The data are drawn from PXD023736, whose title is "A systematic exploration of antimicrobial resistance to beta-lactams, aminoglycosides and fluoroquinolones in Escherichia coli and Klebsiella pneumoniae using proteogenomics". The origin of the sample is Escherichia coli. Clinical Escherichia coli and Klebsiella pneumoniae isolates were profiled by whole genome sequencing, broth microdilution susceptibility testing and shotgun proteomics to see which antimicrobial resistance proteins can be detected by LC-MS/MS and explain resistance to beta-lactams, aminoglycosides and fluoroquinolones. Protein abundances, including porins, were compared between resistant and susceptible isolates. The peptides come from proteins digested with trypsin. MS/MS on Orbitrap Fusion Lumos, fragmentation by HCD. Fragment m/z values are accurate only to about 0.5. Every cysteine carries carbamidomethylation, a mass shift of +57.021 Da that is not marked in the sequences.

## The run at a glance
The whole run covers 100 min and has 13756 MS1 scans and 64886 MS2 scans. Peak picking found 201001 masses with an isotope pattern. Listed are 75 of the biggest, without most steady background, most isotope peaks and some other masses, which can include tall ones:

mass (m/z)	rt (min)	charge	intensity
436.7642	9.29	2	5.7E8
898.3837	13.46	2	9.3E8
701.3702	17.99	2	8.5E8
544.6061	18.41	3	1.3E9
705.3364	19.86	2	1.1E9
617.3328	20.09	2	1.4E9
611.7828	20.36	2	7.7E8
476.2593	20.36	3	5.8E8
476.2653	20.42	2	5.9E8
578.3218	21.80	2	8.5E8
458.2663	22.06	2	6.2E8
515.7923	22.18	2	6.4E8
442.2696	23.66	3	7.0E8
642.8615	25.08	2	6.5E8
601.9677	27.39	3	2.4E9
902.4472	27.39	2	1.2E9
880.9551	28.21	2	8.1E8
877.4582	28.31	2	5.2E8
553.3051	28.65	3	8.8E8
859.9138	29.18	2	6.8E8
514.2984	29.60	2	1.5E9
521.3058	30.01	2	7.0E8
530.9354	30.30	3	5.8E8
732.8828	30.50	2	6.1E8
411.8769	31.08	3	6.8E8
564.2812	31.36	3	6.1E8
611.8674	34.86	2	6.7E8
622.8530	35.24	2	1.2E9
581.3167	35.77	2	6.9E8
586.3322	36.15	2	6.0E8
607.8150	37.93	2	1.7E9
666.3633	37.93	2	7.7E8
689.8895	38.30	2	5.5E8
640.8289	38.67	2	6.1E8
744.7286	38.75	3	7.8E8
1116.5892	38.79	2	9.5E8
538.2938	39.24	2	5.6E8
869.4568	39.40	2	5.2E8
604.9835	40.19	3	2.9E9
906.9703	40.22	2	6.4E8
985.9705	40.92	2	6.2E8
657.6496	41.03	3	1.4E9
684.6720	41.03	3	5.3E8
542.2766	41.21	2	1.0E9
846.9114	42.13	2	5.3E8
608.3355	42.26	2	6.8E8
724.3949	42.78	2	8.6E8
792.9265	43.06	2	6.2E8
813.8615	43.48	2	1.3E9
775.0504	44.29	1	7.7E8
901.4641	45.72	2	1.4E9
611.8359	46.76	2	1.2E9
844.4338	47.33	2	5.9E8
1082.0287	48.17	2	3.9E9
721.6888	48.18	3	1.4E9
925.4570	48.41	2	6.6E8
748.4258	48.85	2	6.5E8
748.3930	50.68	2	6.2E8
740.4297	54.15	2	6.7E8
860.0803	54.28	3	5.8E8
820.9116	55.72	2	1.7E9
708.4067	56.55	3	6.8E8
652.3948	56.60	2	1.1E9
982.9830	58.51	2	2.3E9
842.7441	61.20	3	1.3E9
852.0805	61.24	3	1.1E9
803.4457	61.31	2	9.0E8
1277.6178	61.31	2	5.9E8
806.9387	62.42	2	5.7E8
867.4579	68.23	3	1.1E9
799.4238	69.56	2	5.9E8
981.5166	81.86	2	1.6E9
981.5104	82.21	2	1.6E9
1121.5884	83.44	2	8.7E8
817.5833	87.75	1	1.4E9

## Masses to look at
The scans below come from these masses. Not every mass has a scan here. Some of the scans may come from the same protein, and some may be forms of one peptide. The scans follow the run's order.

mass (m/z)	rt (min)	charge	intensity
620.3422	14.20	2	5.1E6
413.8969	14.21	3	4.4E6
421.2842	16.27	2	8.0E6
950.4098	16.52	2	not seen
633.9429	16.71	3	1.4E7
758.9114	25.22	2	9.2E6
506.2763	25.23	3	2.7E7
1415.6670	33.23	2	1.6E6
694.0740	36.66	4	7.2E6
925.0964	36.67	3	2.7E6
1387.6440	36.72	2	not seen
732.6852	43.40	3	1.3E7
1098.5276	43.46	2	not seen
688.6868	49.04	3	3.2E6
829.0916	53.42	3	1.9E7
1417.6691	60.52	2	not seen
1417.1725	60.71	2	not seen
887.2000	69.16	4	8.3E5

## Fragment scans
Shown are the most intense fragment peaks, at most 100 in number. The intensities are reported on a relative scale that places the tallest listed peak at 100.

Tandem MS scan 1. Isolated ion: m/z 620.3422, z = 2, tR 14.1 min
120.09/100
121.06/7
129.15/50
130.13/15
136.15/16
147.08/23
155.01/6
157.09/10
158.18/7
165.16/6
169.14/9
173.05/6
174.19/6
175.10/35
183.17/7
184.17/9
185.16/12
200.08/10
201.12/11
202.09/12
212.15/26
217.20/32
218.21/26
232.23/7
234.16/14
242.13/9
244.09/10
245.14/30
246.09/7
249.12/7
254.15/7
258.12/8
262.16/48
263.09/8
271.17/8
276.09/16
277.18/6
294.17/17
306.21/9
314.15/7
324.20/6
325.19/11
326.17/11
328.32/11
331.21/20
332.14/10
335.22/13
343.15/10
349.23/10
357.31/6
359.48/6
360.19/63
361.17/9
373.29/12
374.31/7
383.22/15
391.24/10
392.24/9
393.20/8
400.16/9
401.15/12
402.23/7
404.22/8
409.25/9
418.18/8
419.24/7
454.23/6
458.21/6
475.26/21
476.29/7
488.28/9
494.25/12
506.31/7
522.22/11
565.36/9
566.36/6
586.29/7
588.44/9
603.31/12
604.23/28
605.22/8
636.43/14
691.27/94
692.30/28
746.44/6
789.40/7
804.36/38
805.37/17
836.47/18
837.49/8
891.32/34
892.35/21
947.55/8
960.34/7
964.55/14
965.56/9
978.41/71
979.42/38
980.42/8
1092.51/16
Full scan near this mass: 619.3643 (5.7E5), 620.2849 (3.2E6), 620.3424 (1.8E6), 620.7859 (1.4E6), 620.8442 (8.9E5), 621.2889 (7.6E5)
Ion assignments: 120.09 -> a1, 129.15 -> y1-H2O, 136.15 -> Imm-Y, 147.08 -> y1, 200.08 -> y2-H2O, 201.12 -> y2-NH3, 258.12 -> b2-H2O, 276.09 -> b2, 314.15 -> y3-NH3, 331.21 -> y3, 404.22 -> b3, 488.28 -> b4-NH3, 494.25 -> y4, 565.36 -> y5, 586.29 -> b5-H2O, 604.23 -> b5, 605.22 -> b5 M+1, 636.43 -> y6, 746.44 -> b7, 836.47 -> y8, 837.49 -> y8 M+1, 891.32 -> b8-H2O, 892.35 -> b8-H2O M+1, 947.55 -> y9-NH3, 964.55 -> y9, 965.56 -> y9 M+1, 1092.51 -> y10
Candidate: M(ox)KQTVAAYIAK
Confidence in the match: 99%
Source protein: Pyruvate dehydrogenase [ubiquinone] (poxB, P07003)

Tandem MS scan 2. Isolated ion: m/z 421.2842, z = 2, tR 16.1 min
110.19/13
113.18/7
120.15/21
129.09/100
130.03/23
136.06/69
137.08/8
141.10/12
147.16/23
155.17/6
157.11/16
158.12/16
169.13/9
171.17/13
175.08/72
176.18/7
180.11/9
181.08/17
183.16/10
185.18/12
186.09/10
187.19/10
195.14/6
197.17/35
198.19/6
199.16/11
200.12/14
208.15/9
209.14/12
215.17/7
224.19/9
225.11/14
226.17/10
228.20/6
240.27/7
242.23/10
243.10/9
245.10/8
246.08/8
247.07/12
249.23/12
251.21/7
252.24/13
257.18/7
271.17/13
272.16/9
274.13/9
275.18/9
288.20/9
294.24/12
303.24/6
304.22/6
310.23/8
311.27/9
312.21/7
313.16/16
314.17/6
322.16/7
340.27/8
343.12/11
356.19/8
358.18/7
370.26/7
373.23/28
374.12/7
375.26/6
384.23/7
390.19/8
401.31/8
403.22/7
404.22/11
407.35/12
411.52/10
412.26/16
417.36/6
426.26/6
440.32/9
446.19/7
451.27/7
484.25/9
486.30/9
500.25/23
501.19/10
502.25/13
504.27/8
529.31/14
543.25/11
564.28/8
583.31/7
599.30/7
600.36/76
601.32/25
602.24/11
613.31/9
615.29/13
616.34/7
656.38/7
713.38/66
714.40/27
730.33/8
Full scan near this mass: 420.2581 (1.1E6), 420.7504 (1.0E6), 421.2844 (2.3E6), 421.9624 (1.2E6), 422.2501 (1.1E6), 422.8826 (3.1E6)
Ion assignments: 157.11 -> y1-H2O, 175.08 -> y1, 224.19 -> b2-H2O, 225.11 -> b2-NH3, 242.23 -> b2, 271.17 -> y2-NH3, 288.20 -> y2, 313.16 -> b3, 384.23 -> y3-NH3, 401.31 -> y3, 412.26 -> p-H2O++, 529.31 -> y4, 583.31 -> y5-NH3, 600.36 -> y5, 601.32 -> y5 M+1, 713.38 -> y6, 714.40 -> y6 M+1
Candidate: KLAQLLR
Confidence in the match: 98%
Source protein: Pyruvate dehydrogenase [ubiquinone] (poxB, P07003)

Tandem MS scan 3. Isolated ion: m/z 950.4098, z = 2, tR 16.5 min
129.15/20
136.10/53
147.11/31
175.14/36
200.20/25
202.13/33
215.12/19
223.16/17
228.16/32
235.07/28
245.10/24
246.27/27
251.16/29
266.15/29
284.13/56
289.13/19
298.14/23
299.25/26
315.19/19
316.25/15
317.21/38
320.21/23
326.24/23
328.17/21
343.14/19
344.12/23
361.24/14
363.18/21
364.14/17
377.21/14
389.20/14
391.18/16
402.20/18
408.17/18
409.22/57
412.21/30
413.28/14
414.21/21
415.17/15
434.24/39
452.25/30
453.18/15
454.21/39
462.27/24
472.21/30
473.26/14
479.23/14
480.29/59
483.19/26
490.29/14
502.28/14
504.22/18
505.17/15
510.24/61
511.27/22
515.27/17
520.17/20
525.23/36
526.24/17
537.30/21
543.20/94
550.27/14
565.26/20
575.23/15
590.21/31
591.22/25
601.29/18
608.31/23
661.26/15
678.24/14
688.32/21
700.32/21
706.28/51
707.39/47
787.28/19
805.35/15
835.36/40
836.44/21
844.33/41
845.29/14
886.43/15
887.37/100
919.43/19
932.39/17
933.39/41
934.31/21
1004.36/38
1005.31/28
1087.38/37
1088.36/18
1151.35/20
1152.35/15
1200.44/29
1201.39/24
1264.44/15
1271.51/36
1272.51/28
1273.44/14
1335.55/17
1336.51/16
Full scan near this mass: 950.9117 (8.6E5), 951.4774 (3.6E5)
Ion assignments: 129.15 -> y1-H2O, 147.11 -> y1, 223.16 -> a2, 251.16 -> b2, 266.15 -> y2-H2O, 284.13 -> y2, 412.21 -> y4, 452.25 -> b4, 483.19 -> y5, 537.30 -> a5, 565.26 -> b5, 608.31 -> a6, 700.32 -> y7, 787.28 -> y8, 844.33 -> y9, 845.29 -> y9 M+1, 1004.36 -> y10, 1005.31 -> y10 M+1, 1151.35 -> y11, 1152.35 -> y11 M+1, 1200.44 -> b11, 1201.39 -> b11 M+1, 1264.44 -> y12, 1335.55 -> y13, 1336.51 -> y13 M+1
Candidate: YSSNIALM(ox)CGSGCAGAHK
Confidence in the match: 99%
Source protein: Pyruvate dehydrogenase [ubiquinone] (poxB, P07003)

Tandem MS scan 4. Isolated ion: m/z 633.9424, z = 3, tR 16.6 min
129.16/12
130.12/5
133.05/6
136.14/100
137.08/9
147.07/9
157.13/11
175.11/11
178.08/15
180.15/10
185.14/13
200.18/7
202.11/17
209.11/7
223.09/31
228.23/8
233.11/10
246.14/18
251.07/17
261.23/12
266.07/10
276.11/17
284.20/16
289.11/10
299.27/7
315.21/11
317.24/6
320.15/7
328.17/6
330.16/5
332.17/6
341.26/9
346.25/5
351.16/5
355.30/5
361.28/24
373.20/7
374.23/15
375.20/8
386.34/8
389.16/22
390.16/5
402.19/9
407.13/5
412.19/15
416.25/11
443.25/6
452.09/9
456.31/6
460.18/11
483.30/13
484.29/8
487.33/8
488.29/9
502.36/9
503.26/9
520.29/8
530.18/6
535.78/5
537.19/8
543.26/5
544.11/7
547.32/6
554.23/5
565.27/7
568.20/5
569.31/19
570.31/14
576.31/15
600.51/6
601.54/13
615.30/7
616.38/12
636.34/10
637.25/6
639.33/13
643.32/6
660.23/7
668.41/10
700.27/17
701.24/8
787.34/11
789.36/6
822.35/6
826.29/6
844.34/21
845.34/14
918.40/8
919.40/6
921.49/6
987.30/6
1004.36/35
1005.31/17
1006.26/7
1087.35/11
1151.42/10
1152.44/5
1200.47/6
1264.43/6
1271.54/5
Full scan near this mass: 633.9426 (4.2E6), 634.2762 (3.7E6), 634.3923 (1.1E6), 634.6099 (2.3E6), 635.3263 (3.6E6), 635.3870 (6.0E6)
The same neutral mass as scan 3, at another charge and at about the same time. Recurring here: scan 3's y4, y5, y7, y8, y9, y10, y11 and y12.
Ion assignments: 129.16 -> y1-H2O, 136.14 -> Imm-Y, 147.07 -> y1, 178.08 -> y3++, 223.09 -> a2, 251.07 -> b2, 284.20 -> y2, 320.15 -> b3-H2O, 355.30 -> y3, 412.19 -> y4, 452.09 -> b4, 483.30 -> y5, 537.19 -> a5, 565.27 -> b5, 576.31 -> y11++, 636.34 -> b6, 643.32 -> y6, 668.41 -> y13++, 700.27 -> y7, 701.24 -> y7 M+1, 787.34 -> y8, 826.29 -> y9-H2O, 844.34 -> y9, 845.34 -> y9 M+1, 987.30 -> y10-NH3, 1004.36 -> y10, 1005.31 -> y10 M+1, 1151.42 -> y11, 1152.44 -> y11 M+1, 1200.47 -> b11, 1264.43 -> y12
Candidate: YSSNIALM(ox)CGSGCAGAHK
Confidence in the match: 99%
Source protein: Pyruvate dehydrogenase [ubiquinone] (poxB, P07003)

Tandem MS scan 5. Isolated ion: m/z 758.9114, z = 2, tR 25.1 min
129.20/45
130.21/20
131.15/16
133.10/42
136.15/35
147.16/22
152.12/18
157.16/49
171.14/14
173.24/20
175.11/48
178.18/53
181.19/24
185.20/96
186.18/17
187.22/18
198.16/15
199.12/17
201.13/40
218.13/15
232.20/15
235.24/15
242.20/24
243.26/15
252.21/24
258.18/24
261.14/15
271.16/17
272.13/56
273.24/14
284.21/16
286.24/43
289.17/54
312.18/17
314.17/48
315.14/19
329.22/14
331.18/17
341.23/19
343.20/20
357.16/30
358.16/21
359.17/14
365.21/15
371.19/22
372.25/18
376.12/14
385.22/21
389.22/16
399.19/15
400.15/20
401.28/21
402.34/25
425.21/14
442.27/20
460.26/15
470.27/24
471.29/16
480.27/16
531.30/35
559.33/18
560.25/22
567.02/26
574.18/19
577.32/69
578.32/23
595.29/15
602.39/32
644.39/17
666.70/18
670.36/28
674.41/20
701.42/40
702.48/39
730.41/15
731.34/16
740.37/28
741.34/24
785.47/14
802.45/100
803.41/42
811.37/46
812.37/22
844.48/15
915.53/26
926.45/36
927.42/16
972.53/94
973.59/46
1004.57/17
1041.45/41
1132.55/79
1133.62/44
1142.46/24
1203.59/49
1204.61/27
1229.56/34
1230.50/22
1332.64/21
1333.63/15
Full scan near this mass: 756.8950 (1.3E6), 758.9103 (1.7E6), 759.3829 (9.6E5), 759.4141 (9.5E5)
Ion assignments: 147.16 -> y1, 157.16 -> a2, 185.20 -> b2, 286.24 -> a3, 314.17 -> b3, 357.16 -> a4 or y3-H2O, 385.22 -> b4, 531.30 -> y4, 567.02 -> y10++, 574.18 -> a6, 602.39 -> y11++ or b6, 644.39 -> y5, 701.42 -> y6, 785.47 -> y7-NH3, 802.45 -> y7, 803.41 -> y7 M+1, 915.53 -> y8, 972.53 -> y9, 973.59 -> y9 M+1, 1132.55 -> y10, 1133.62 -> y10 M+1, 1203.59 -> y11, 1204.61 -> y11 M+1, 1332.64 -> y12, 1333.63 -> y12 M+1
Candidate: IAEACGITGIRVEK
Confidence in the match: 99%
Source protein: Pyruvate dehydrogenase [ubiquinone] (poxB, P07003)

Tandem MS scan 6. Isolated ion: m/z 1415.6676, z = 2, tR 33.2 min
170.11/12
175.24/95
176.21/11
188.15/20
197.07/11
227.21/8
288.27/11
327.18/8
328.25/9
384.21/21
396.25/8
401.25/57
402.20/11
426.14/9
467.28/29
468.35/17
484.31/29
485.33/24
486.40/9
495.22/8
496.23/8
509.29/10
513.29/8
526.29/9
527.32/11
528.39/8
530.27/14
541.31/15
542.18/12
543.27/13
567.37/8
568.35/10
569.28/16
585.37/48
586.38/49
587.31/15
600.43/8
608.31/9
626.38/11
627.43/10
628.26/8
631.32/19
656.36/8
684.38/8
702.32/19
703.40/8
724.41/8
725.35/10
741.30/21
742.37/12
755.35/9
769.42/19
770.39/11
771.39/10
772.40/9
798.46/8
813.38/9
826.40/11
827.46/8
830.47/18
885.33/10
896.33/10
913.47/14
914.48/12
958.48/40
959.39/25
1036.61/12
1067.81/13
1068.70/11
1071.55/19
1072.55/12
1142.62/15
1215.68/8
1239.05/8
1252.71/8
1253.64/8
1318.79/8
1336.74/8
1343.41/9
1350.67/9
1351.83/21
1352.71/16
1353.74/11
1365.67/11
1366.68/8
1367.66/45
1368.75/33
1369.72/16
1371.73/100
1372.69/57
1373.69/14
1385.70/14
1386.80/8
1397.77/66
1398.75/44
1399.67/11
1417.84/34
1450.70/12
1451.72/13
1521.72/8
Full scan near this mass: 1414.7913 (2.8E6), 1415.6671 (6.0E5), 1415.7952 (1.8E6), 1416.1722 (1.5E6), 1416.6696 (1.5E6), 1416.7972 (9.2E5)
Ion assignments: 175.24 -> y1, 227.21 -> b2, 384.21 -> y3-NH3, 401.25 -> y3, 402.20 -> y3 M+1, 513.29 -> y4-NH3, 530.27 -> y4, 631.32 -> y5, 684.38 -> y6-H2O or y13++, 702.32 -> y6, 703.40 -> y6 M+1, 769.42 -> b7, 770.39 -> b7 M+1, 798.46 -> a8, 813.38 -> y7-NH3, 826.40 -> b8, 830.47 -> y7, 913.47 -> b9, 958.48 -> y9, 959.39 -> y9 M+1, 1071.55 -> y10, 1072.55 -> y10 M+1, 1142.62 -> y11, 1215.68 -> b24++, 1252.71 -> y12-H2O, 1253.64 -> y12-NH3, 1367.66 -> y13, 1368.75 -> y13 M+1
Candidate: LLGSFNHGSM(ox)ANAM(ox)PQALGAQATEPER
Confidence in the match: 98%
Source protein: Pyruvate dehydrogenase [ubiquinone] (poxB, P07003)

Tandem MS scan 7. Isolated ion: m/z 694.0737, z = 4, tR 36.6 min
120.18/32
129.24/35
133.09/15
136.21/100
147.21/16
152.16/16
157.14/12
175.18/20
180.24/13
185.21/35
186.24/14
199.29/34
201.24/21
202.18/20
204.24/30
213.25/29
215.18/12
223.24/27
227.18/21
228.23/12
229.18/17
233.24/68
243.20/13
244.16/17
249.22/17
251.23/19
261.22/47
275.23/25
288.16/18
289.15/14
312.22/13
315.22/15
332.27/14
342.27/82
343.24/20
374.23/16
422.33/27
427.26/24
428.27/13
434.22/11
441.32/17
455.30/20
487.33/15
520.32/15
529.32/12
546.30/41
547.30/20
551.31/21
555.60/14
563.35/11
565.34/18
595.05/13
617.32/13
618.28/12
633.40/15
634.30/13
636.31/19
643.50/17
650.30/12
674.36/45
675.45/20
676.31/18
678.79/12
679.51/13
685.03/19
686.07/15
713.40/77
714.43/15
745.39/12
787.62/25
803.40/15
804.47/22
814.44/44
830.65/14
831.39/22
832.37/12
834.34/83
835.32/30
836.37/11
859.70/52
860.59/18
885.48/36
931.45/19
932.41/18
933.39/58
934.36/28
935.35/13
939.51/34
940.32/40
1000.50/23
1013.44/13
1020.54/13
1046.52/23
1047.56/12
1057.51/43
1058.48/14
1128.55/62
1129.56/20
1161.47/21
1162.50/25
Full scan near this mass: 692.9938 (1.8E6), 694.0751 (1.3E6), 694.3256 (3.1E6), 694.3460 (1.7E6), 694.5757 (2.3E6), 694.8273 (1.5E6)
Relative to scan 4, the neutral mass is about 873.46 Da heavier. Shared peaks include that scan's b2, b5, b6 and y1.
Ion assignments: 120.18 -> Imm-F, 136.21 -> Imm-Y, 147.21 -> y1, 204.24 -> y2, 251.23 -> b2, 275.23 -> y3, 422.33 -> y4, 434.22 -> b4-H2O, 551.31 -> y5, 565.34 -> b5, 636.31 -> b6, 650.30 -> y6, 678.79 -> y13++, 713.40 -> y20+++, 787.62 -> y15++, 859.70 -> y17++, 939.51 -> y18++, 1020.54 -> y9, 1161.47 -> y22++
Candidate: YSSNIALM(ox)CGSGCAGAHKELVEFAGK
Confidence in the match: 99%
Source protein: Pyruvate dehydrogenase [ubiquinone] (poxB, P07003)

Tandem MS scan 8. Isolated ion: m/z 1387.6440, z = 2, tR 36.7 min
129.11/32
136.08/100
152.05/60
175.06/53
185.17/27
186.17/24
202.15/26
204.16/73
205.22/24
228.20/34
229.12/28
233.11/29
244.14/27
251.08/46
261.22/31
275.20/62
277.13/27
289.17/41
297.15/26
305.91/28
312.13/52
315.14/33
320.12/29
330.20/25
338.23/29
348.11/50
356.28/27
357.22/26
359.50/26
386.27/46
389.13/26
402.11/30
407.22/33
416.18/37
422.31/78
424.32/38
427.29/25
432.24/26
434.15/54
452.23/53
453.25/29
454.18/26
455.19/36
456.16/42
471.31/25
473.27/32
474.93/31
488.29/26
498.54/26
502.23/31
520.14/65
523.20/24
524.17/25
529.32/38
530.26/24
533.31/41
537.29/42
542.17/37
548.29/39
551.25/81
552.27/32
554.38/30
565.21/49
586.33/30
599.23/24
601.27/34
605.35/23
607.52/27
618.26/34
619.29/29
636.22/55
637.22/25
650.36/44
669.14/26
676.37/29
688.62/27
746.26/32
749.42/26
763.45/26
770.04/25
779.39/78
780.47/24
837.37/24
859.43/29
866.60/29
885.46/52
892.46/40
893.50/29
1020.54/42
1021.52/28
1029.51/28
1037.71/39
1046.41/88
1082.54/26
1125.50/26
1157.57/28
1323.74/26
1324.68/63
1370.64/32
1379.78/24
Ion assignments: 129.11 -> y1-H2O, 204.16 -> y2, 233.11 -> b2-H2O, 251.08 -> b2, 275.20 -> y3, 320.12 -> b3-H2O, 338.23 -> b3, 422.31 -> y4, 434.15 -> b4-H2O, 452.23 -> b4, 537.29 -> a5, 551.25 -> y5, 552.27 -> y5 M+1, 565.21 -> b5, 618.26 -> b6-H2O, 636.22 -> b6, 637.22 -> b6 M+1, 650.36 -> y6, 749.42 -> b7, 763.45 -> y7, 859.43 -> y17++, 892.46 -> y8, 893.50 -> y8 M+1, 1020.54 -> y9, 1021.52 -> y9 M+1, 1157.57 -> y10
Candidate: YSSNIALM(ox)CGSGCAGAHKELVEFAGK via the M+1 peak
Confidence in the match: 99%
Source protein: Pyruvate dehydrogenase [ubiquinone] (poxB, P07003)

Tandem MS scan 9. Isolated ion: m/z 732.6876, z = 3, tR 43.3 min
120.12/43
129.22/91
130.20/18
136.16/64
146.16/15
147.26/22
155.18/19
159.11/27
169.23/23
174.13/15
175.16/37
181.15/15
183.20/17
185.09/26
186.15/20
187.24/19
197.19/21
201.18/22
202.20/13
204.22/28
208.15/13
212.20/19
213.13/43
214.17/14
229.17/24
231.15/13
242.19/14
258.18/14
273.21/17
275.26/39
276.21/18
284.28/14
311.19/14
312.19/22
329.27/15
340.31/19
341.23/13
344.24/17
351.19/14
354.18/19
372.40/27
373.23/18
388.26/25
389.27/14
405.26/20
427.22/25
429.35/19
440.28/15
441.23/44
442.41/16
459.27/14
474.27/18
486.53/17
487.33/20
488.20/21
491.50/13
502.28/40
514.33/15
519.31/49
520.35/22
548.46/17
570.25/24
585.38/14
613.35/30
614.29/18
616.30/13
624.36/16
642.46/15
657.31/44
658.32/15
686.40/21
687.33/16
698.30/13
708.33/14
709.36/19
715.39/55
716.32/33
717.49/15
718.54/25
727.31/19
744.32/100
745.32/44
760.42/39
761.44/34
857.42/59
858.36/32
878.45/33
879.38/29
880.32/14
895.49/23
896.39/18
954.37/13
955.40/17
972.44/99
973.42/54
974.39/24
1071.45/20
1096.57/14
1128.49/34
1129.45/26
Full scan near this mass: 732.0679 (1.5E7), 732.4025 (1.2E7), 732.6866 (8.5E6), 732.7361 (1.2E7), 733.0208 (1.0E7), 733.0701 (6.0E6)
Ion assignments: 120.12 -> Imm-F, 136.16 -> Imm-Y, 175.16 -> y1, 258.18 -> b2-H2O, 329.27 -> y5++, 405.26 -> b3, 429.35 -> y7++, 441.23 -> y3, 442.41 -> y3 M+1, 502.28 -> b4-NH3, 519.31 -> b4, 520.35 -> b4 M+1, 570.25 -> y4, 616.30 -> b5, 657.31 -> y5, 658.32 -> y5 M+1, 715.39 -> b6, 716.32 -> b6 M+1, 744.32 -> y6, 745.32 -> y6 M+1, 857.42 -> y7, 858.36 -> y7 M+1, 878.45 -> b7 or b15++, 955.40 -> y8-NH3, 972.44 -> y8, 973.42 -> y8 M+1, 1071.45 -> y9, 1128.49 -> y10, 1129.45 -> y10 M+1
Candidate: KFENPVYW(kyn)GVDLSSEHER
Confidence in the match: 90%
Source protein: Asparagine--tRNA ligase (asnS, P0A8M0)

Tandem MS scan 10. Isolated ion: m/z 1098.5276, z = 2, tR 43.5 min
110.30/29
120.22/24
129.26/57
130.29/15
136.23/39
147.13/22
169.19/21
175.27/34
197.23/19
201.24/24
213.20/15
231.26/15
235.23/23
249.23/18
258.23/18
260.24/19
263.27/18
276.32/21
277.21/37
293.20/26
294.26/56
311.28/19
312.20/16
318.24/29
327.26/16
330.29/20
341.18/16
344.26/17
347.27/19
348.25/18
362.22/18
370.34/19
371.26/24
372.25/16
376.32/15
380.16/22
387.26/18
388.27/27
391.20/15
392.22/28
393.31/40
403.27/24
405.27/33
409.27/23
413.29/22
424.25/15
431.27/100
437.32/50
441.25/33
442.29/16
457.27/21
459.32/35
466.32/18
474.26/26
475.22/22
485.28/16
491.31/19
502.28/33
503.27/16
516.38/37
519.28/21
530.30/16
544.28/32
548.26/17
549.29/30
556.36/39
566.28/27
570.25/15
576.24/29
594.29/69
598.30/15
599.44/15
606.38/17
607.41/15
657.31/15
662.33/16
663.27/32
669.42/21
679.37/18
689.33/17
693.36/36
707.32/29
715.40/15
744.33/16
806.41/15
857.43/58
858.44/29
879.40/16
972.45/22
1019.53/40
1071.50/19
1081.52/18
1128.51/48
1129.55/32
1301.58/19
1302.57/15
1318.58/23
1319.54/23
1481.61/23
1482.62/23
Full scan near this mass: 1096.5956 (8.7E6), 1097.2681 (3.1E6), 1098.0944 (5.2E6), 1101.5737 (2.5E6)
The same neutral mass as scan 9, in a different charge state and at about the same time. Recurring here: scan 9's y3, y4, y5, y6, y7, y8, y9 and y10.
Ion assignments: 120.22 -> Imm-F, 136.23 -> Imm-Y, 175.27 -> y1, 258.23 -> b2-H2O, 276.32 -> b2, 387.26 -> b3-H2O, 388.27 -> b3-NH3, 405.27 -> b3, 424.25 -> y3-NH3, 441.25 -> y3, 491.31 -> a4, 502.28 -> b4-NH3, 519.28 -> b4, 570.25 -> y4, 598.30 -> b5-H2O, 657.31 -> y5, 715.40 -> b6, 744.33 -> y6, 857.43 -> y7, 858.44 -> y7 M+1, 972.45 -> y8, 1071.50 -> y9, 1128.51 -> y10, 1129.55 -> y10 M+1, 1301.58 -> y11-NH3, 1302.57 -> y11-NH3 M+1, 1318.58 -> y11, 1319.54 -> y11 M+1, 1481.61 -> y12, 1482.62 -> y12 M+1
Candidate: KFENPVYW(kyn)GVDLSSEHER
Confidence in the match: 90%
Source protein: Asparagine--tRNA ligase (asnS, P0A8M0)

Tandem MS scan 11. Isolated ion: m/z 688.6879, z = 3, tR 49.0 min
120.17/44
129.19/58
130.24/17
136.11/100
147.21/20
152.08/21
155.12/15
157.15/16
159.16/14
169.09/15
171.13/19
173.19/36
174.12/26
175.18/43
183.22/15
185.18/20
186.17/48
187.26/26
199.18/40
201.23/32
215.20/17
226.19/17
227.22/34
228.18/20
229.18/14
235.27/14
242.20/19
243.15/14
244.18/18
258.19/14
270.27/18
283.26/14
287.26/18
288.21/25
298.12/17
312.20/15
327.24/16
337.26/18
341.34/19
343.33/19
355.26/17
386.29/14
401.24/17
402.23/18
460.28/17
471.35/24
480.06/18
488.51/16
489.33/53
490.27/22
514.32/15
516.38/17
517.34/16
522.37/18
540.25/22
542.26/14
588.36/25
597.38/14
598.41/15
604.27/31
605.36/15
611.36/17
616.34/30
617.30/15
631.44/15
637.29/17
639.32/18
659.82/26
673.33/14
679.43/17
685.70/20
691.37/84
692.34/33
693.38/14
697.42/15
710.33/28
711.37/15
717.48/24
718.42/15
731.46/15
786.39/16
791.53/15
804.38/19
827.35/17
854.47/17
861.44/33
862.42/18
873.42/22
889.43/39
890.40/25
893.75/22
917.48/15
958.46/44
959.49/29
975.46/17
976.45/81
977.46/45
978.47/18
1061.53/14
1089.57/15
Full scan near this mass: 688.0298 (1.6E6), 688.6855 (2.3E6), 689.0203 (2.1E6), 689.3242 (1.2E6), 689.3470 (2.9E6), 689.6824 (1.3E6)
Ion assignments: 129.19 -> a1, 175.18 -> y1, 242.20 -> a2, 270.27 -> b2, 402.23 -> y3, 460.28 -> b3, 489.33 -> y4, 490.27 -> y4 M+1, 588.36 -> y11++ or a5, 604.27 -> y5, 605.36 -> y5 M+1, 616.34 -> b5, 617.30 -> b5 M+1, 673.33 -> y6-H2O, 691.37 -> y6, 692.34 -> y6 M+1, 717.48 -> b6, 718.42 -> b6 M+1, 786.39 -> y7-H2O, 804.38 -> y7, 861.44 -> y8, 862.42 -> y8 M+1, 889.43 -> b8, 890.40 -> b8 M+1, 958.46 -> b9-H2O or y9-NH3, 975.46 -> y9, 976.45 -> b9, 977.46 -> b9 M+1, 1089.57 -> b10
Candidate: RIW(kyn)GVTGDSLNGLSDSLNR
Confidence in the match: 90%
Source protein: Pyruvate dehydrogenase [ubiquinone] (poxB, P07003)

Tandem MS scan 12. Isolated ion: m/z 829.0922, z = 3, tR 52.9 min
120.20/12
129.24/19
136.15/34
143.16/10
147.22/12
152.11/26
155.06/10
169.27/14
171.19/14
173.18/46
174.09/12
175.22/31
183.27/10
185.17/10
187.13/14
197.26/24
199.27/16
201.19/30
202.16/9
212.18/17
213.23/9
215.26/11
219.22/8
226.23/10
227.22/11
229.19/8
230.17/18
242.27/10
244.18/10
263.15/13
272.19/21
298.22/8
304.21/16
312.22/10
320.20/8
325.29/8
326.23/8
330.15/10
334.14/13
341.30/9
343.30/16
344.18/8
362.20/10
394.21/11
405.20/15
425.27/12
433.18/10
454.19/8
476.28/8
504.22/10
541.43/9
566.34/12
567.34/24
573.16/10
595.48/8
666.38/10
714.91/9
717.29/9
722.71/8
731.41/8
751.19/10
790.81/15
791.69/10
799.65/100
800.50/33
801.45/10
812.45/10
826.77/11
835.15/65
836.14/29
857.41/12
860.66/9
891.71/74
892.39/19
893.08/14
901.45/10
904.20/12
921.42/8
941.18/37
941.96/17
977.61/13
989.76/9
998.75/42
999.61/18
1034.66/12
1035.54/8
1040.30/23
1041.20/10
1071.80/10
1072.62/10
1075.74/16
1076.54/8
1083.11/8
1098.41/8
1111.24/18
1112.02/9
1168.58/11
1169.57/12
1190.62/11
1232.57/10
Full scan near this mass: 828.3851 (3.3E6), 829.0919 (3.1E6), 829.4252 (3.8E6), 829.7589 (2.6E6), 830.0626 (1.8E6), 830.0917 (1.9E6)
Ion assignments: 173.18 -> a2, 175.22 -> y1, 183.27 -> b2-H2O, 201.19 -> b2, 244.18 -> a3, 272.19 -> b3, 304.21 -> y2, 325.29 -> b4-H2O, 326.23 -> b4-NH3, 343.30 -> b4, 433.18 -> y3, 717.29 -> y5, 722.71 -> y13++, 751.19 -> y14++, 799.65 -> y15++, 835.15 -> y16++, 891.71 -> y17++, 901.45 -> y8-NH3, 941.18 -> y18++, 998.75 -> y19++
Candidate: TVAAM(ox)DVLAPGIGEIIGGSQREER
Confidence in the match: 99%
Source protein: Asparagine--tRNA ligase (asnS, P0A8M0)

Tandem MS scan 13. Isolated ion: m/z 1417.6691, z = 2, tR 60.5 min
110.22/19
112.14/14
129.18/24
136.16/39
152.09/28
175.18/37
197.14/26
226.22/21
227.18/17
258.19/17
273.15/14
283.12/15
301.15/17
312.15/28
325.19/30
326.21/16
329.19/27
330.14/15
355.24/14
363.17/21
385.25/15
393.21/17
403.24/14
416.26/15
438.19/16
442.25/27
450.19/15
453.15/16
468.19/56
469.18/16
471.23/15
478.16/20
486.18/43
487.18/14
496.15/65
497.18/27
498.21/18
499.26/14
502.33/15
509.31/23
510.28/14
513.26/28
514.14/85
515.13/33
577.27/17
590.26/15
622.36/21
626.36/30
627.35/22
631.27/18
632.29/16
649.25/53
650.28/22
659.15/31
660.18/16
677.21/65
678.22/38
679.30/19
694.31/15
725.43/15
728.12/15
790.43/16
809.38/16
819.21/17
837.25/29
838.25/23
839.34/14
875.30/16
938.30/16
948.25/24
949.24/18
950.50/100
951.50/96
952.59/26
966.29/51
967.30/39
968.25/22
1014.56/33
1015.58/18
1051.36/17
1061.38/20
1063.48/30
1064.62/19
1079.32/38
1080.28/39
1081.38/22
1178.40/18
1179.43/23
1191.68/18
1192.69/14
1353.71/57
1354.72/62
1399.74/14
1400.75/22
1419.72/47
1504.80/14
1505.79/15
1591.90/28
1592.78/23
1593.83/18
Ion assignments: 136.16 -> Imm-Y, 175.18 -> y1, 393.21 -> y3, 486.18 -> a4, 496.15 -> b4-H2O, 497.18 -> b4-H2O M+1, 514.14 -> b4, 515.13 -> b4 M+1, 577.27 -> y5, 649.25 -> a5, 659.15 -> b5-H2O, 660.18 -> b5-H2O M+1, 677.21 -> b5, 725.43 -> b12++, 819.21 -> b6-H2O, 837.25 -> b6, 938.30 -> a7, 948.25 -> b7-H2O, 949.24 -> b7-H2O M+1, 966.29 -> b7, 967.30 -> b7 M+1, 1014.56 -> y9, 1015.58 -> y9 M+1, 1051.36 -> a8, 1061.38 -> b8-H2O, 1079.32 -> b8, 1178.40 -> b9
Candidate: ECSHYCELVSSPEQIPQVLAIAM(ox)R via the M+1 peak
Confidence in the match: 85%
Runners-up: something unlisted (prob. 15%)
Source protein: Pyruvate dehydrogenase [ubiquinone] (poxB, P07003)

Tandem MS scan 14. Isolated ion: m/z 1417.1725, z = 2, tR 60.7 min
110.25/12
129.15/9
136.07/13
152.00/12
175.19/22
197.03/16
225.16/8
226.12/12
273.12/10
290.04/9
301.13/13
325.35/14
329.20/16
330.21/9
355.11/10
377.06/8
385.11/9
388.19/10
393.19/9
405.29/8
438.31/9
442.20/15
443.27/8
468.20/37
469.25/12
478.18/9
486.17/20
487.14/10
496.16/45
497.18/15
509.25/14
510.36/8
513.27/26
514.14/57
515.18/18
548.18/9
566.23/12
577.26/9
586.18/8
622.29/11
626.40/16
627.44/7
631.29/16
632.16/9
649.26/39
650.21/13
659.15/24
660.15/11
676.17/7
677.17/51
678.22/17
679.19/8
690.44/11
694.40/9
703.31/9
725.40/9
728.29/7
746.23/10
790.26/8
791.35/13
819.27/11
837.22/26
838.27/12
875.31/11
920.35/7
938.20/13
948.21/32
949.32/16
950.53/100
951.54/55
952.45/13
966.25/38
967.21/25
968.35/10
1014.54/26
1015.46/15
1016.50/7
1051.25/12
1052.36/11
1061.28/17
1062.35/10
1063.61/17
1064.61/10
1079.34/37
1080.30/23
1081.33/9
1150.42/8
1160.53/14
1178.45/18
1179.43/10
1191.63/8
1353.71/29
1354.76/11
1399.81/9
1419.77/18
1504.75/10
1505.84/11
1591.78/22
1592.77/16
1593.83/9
Ion assignments: 136.07 -> Imm-Y, 175.19 -> y1, 290.04 -> b2, 377.06 -> b3, 393.19 -> y3, 486.17 -> a4, 496.16 -> b4-H2O, 497.18 -> b4-H2O M+1, 514.14 -> b4, 515.18 -> b4 M+1, 577.26 -> y5, 649.26 -> a5, 659.15 -> b5-H2O, 660.15 -> b5-H2O M+1, 677.17 -> b5, 678.22 -> b5 M+1, 690.44 -> y6, 790.26 -> b13++, 819.27 -> b6-H2O, 837.22 -> b6, 838.27 -> b6 M+1, 938.20 -> a7, 948.21 -> b7-H2O, 949.32 -> b7-H2O M+1, 966.25 -> b7, 967.21 -> b7 M+1, 1014.54 -> y9, 1015.46 -> y9 M+1, 1061.28 -> b8-H2O, 1062.35 -> b8-H2O M+1, 1079.34 -> b8, 1080.30 -> b8 M+1, 1150.42 -> a9, 1160.53 -> y20++ or b9-H2O, 1178.45 -> b9, 1179.43 -> b9 M+1
Candidate: ECSHYCELVSSPEQIPQVLAIAM(ox)R
Confidence in the match: 99%
Source protein: Pyruvate dehydrogenase [ubiquinone] (poxB, P07003)

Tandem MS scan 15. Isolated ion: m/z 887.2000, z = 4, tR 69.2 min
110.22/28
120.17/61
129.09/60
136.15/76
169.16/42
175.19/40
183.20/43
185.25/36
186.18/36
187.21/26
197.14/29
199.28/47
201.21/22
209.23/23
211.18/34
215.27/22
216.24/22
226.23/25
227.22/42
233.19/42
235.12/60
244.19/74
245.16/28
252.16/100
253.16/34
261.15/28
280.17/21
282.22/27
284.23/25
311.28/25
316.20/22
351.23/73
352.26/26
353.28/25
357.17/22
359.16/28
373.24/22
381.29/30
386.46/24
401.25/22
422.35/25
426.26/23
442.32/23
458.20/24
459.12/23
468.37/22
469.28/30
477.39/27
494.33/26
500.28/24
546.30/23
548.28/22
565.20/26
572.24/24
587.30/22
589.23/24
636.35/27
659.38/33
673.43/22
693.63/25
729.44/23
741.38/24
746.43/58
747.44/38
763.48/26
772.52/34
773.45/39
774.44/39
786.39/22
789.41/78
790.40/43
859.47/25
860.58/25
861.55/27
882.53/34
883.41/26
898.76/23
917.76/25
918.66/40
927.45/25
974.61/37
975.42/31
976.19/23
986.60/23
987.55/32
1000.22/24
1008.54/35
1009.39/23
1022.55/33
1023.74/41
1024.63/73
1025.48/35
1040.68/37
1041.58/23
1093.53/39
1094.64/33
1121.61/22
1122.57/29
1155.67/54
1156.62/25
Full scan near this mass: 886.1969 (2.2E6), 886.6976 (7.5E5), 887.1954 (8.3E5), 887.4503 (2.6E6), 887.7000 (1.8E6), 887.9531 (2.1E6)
Ion assignments: 110.22 -> Imm-H, 120.17 -> Imm-F, 136.15 -> Imm-Y, 175.19 -> y1, 252.16 -> b2, 351.23 -> b3, 546.30 -> y4-H2O or b16+++, 927.45 -> y7, 986.60 -> b10, 1155.67 -> y20++
Candidate: NHVPVLAIAAHIPSSEIGSGYFQETHPQ(deam)ELFR
Confidence in the match: 55%
Runners-up: NHVPVLAIAAHIPSSEIGSGYFQ(deam)ETHPQELFR (prob. 20%); something unlisted (prob. 25%)
The fragments leave the site open.
Source protein: Pyruvate dehydrogenase [ubiquinone] (poxB, P07003), if the peptide is right

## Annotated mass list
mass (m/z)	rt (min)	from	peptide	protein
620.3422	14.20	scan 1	M(ox)KQTVAAYIAK	poxB
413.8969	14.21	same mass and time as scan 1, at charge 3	M(ox)KQTVAAYIAK	poxB
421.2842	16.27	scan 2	KLAQLLR	poxB
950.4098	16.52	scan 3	YSSNIALM(ox)CGSGCAGAHK	poxB
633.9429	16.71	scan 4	YSSNIALM(ox)CGSGCAGAHK	poxB
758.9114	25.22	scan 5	IAEACGITGIRVEK	poxB
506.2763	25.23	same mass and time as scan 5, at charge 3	IAEACGITGIRVEK	poxB
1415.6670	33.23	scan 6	LLGSFNHGSM(ox)ANAM(ox)PQALGAQATEPER	poxB
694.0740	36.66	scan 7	YSSNIALM(ox)CGSGCAGAHKELVEFAGK	poxB
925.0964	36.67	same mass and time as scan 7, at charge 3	YSSNIALM(ox)CGSGCAGAHKELVEFAGK	poxB
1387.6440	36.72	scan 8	YSSNIALM(ox)CGSGCAGAHKELVEFAGK via the M+1 peak	poxB
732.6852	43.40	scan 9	KFENPVYW(kyn)GVDLSSEHER	asnS
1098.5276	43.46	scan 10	KFENPVYW(kyn)GVDLSSEHER	asnS
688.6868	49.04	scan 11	RIW(kyn)GVTGDSLNGLSDSLNR	poxB
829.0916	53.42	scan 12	TVAAM(ox)DVLAPGIGEIIGGSQREER	asnS
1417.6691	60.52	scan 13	ECSHYCELVSSPEQIPQVLAIAM(ox)R via the M+1 peak	poxB
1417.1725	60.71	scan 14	ECSHYCELVSSPEQIPQVLAIAM(ox)R	poxB
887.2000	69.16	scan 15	NHVPVLAIAAHIPSSEIGSGYFQETHPQ(deam)ELFR (uncertain)	poxB, if the peptide is right

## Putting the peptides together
- Scans 1, 2, 3, 4, 5, 6, 7, 8, 11, 13 and 14: 8 peptides of Pyruvate dehydrogenase [ubiquinone] (poxB, P07003). These scans cover residues 1-11, 20-38, 123-146, 193-225, 399-425 and 490-503 of its 572 residues. Scan 15 may belong here too.
- Scans 9, 10 and 12: 2 peptides of Asparagine--tRNA ligase (asnS, P0A8M0). These scans cover residues 326-343 and 376-399 of its 466 residues.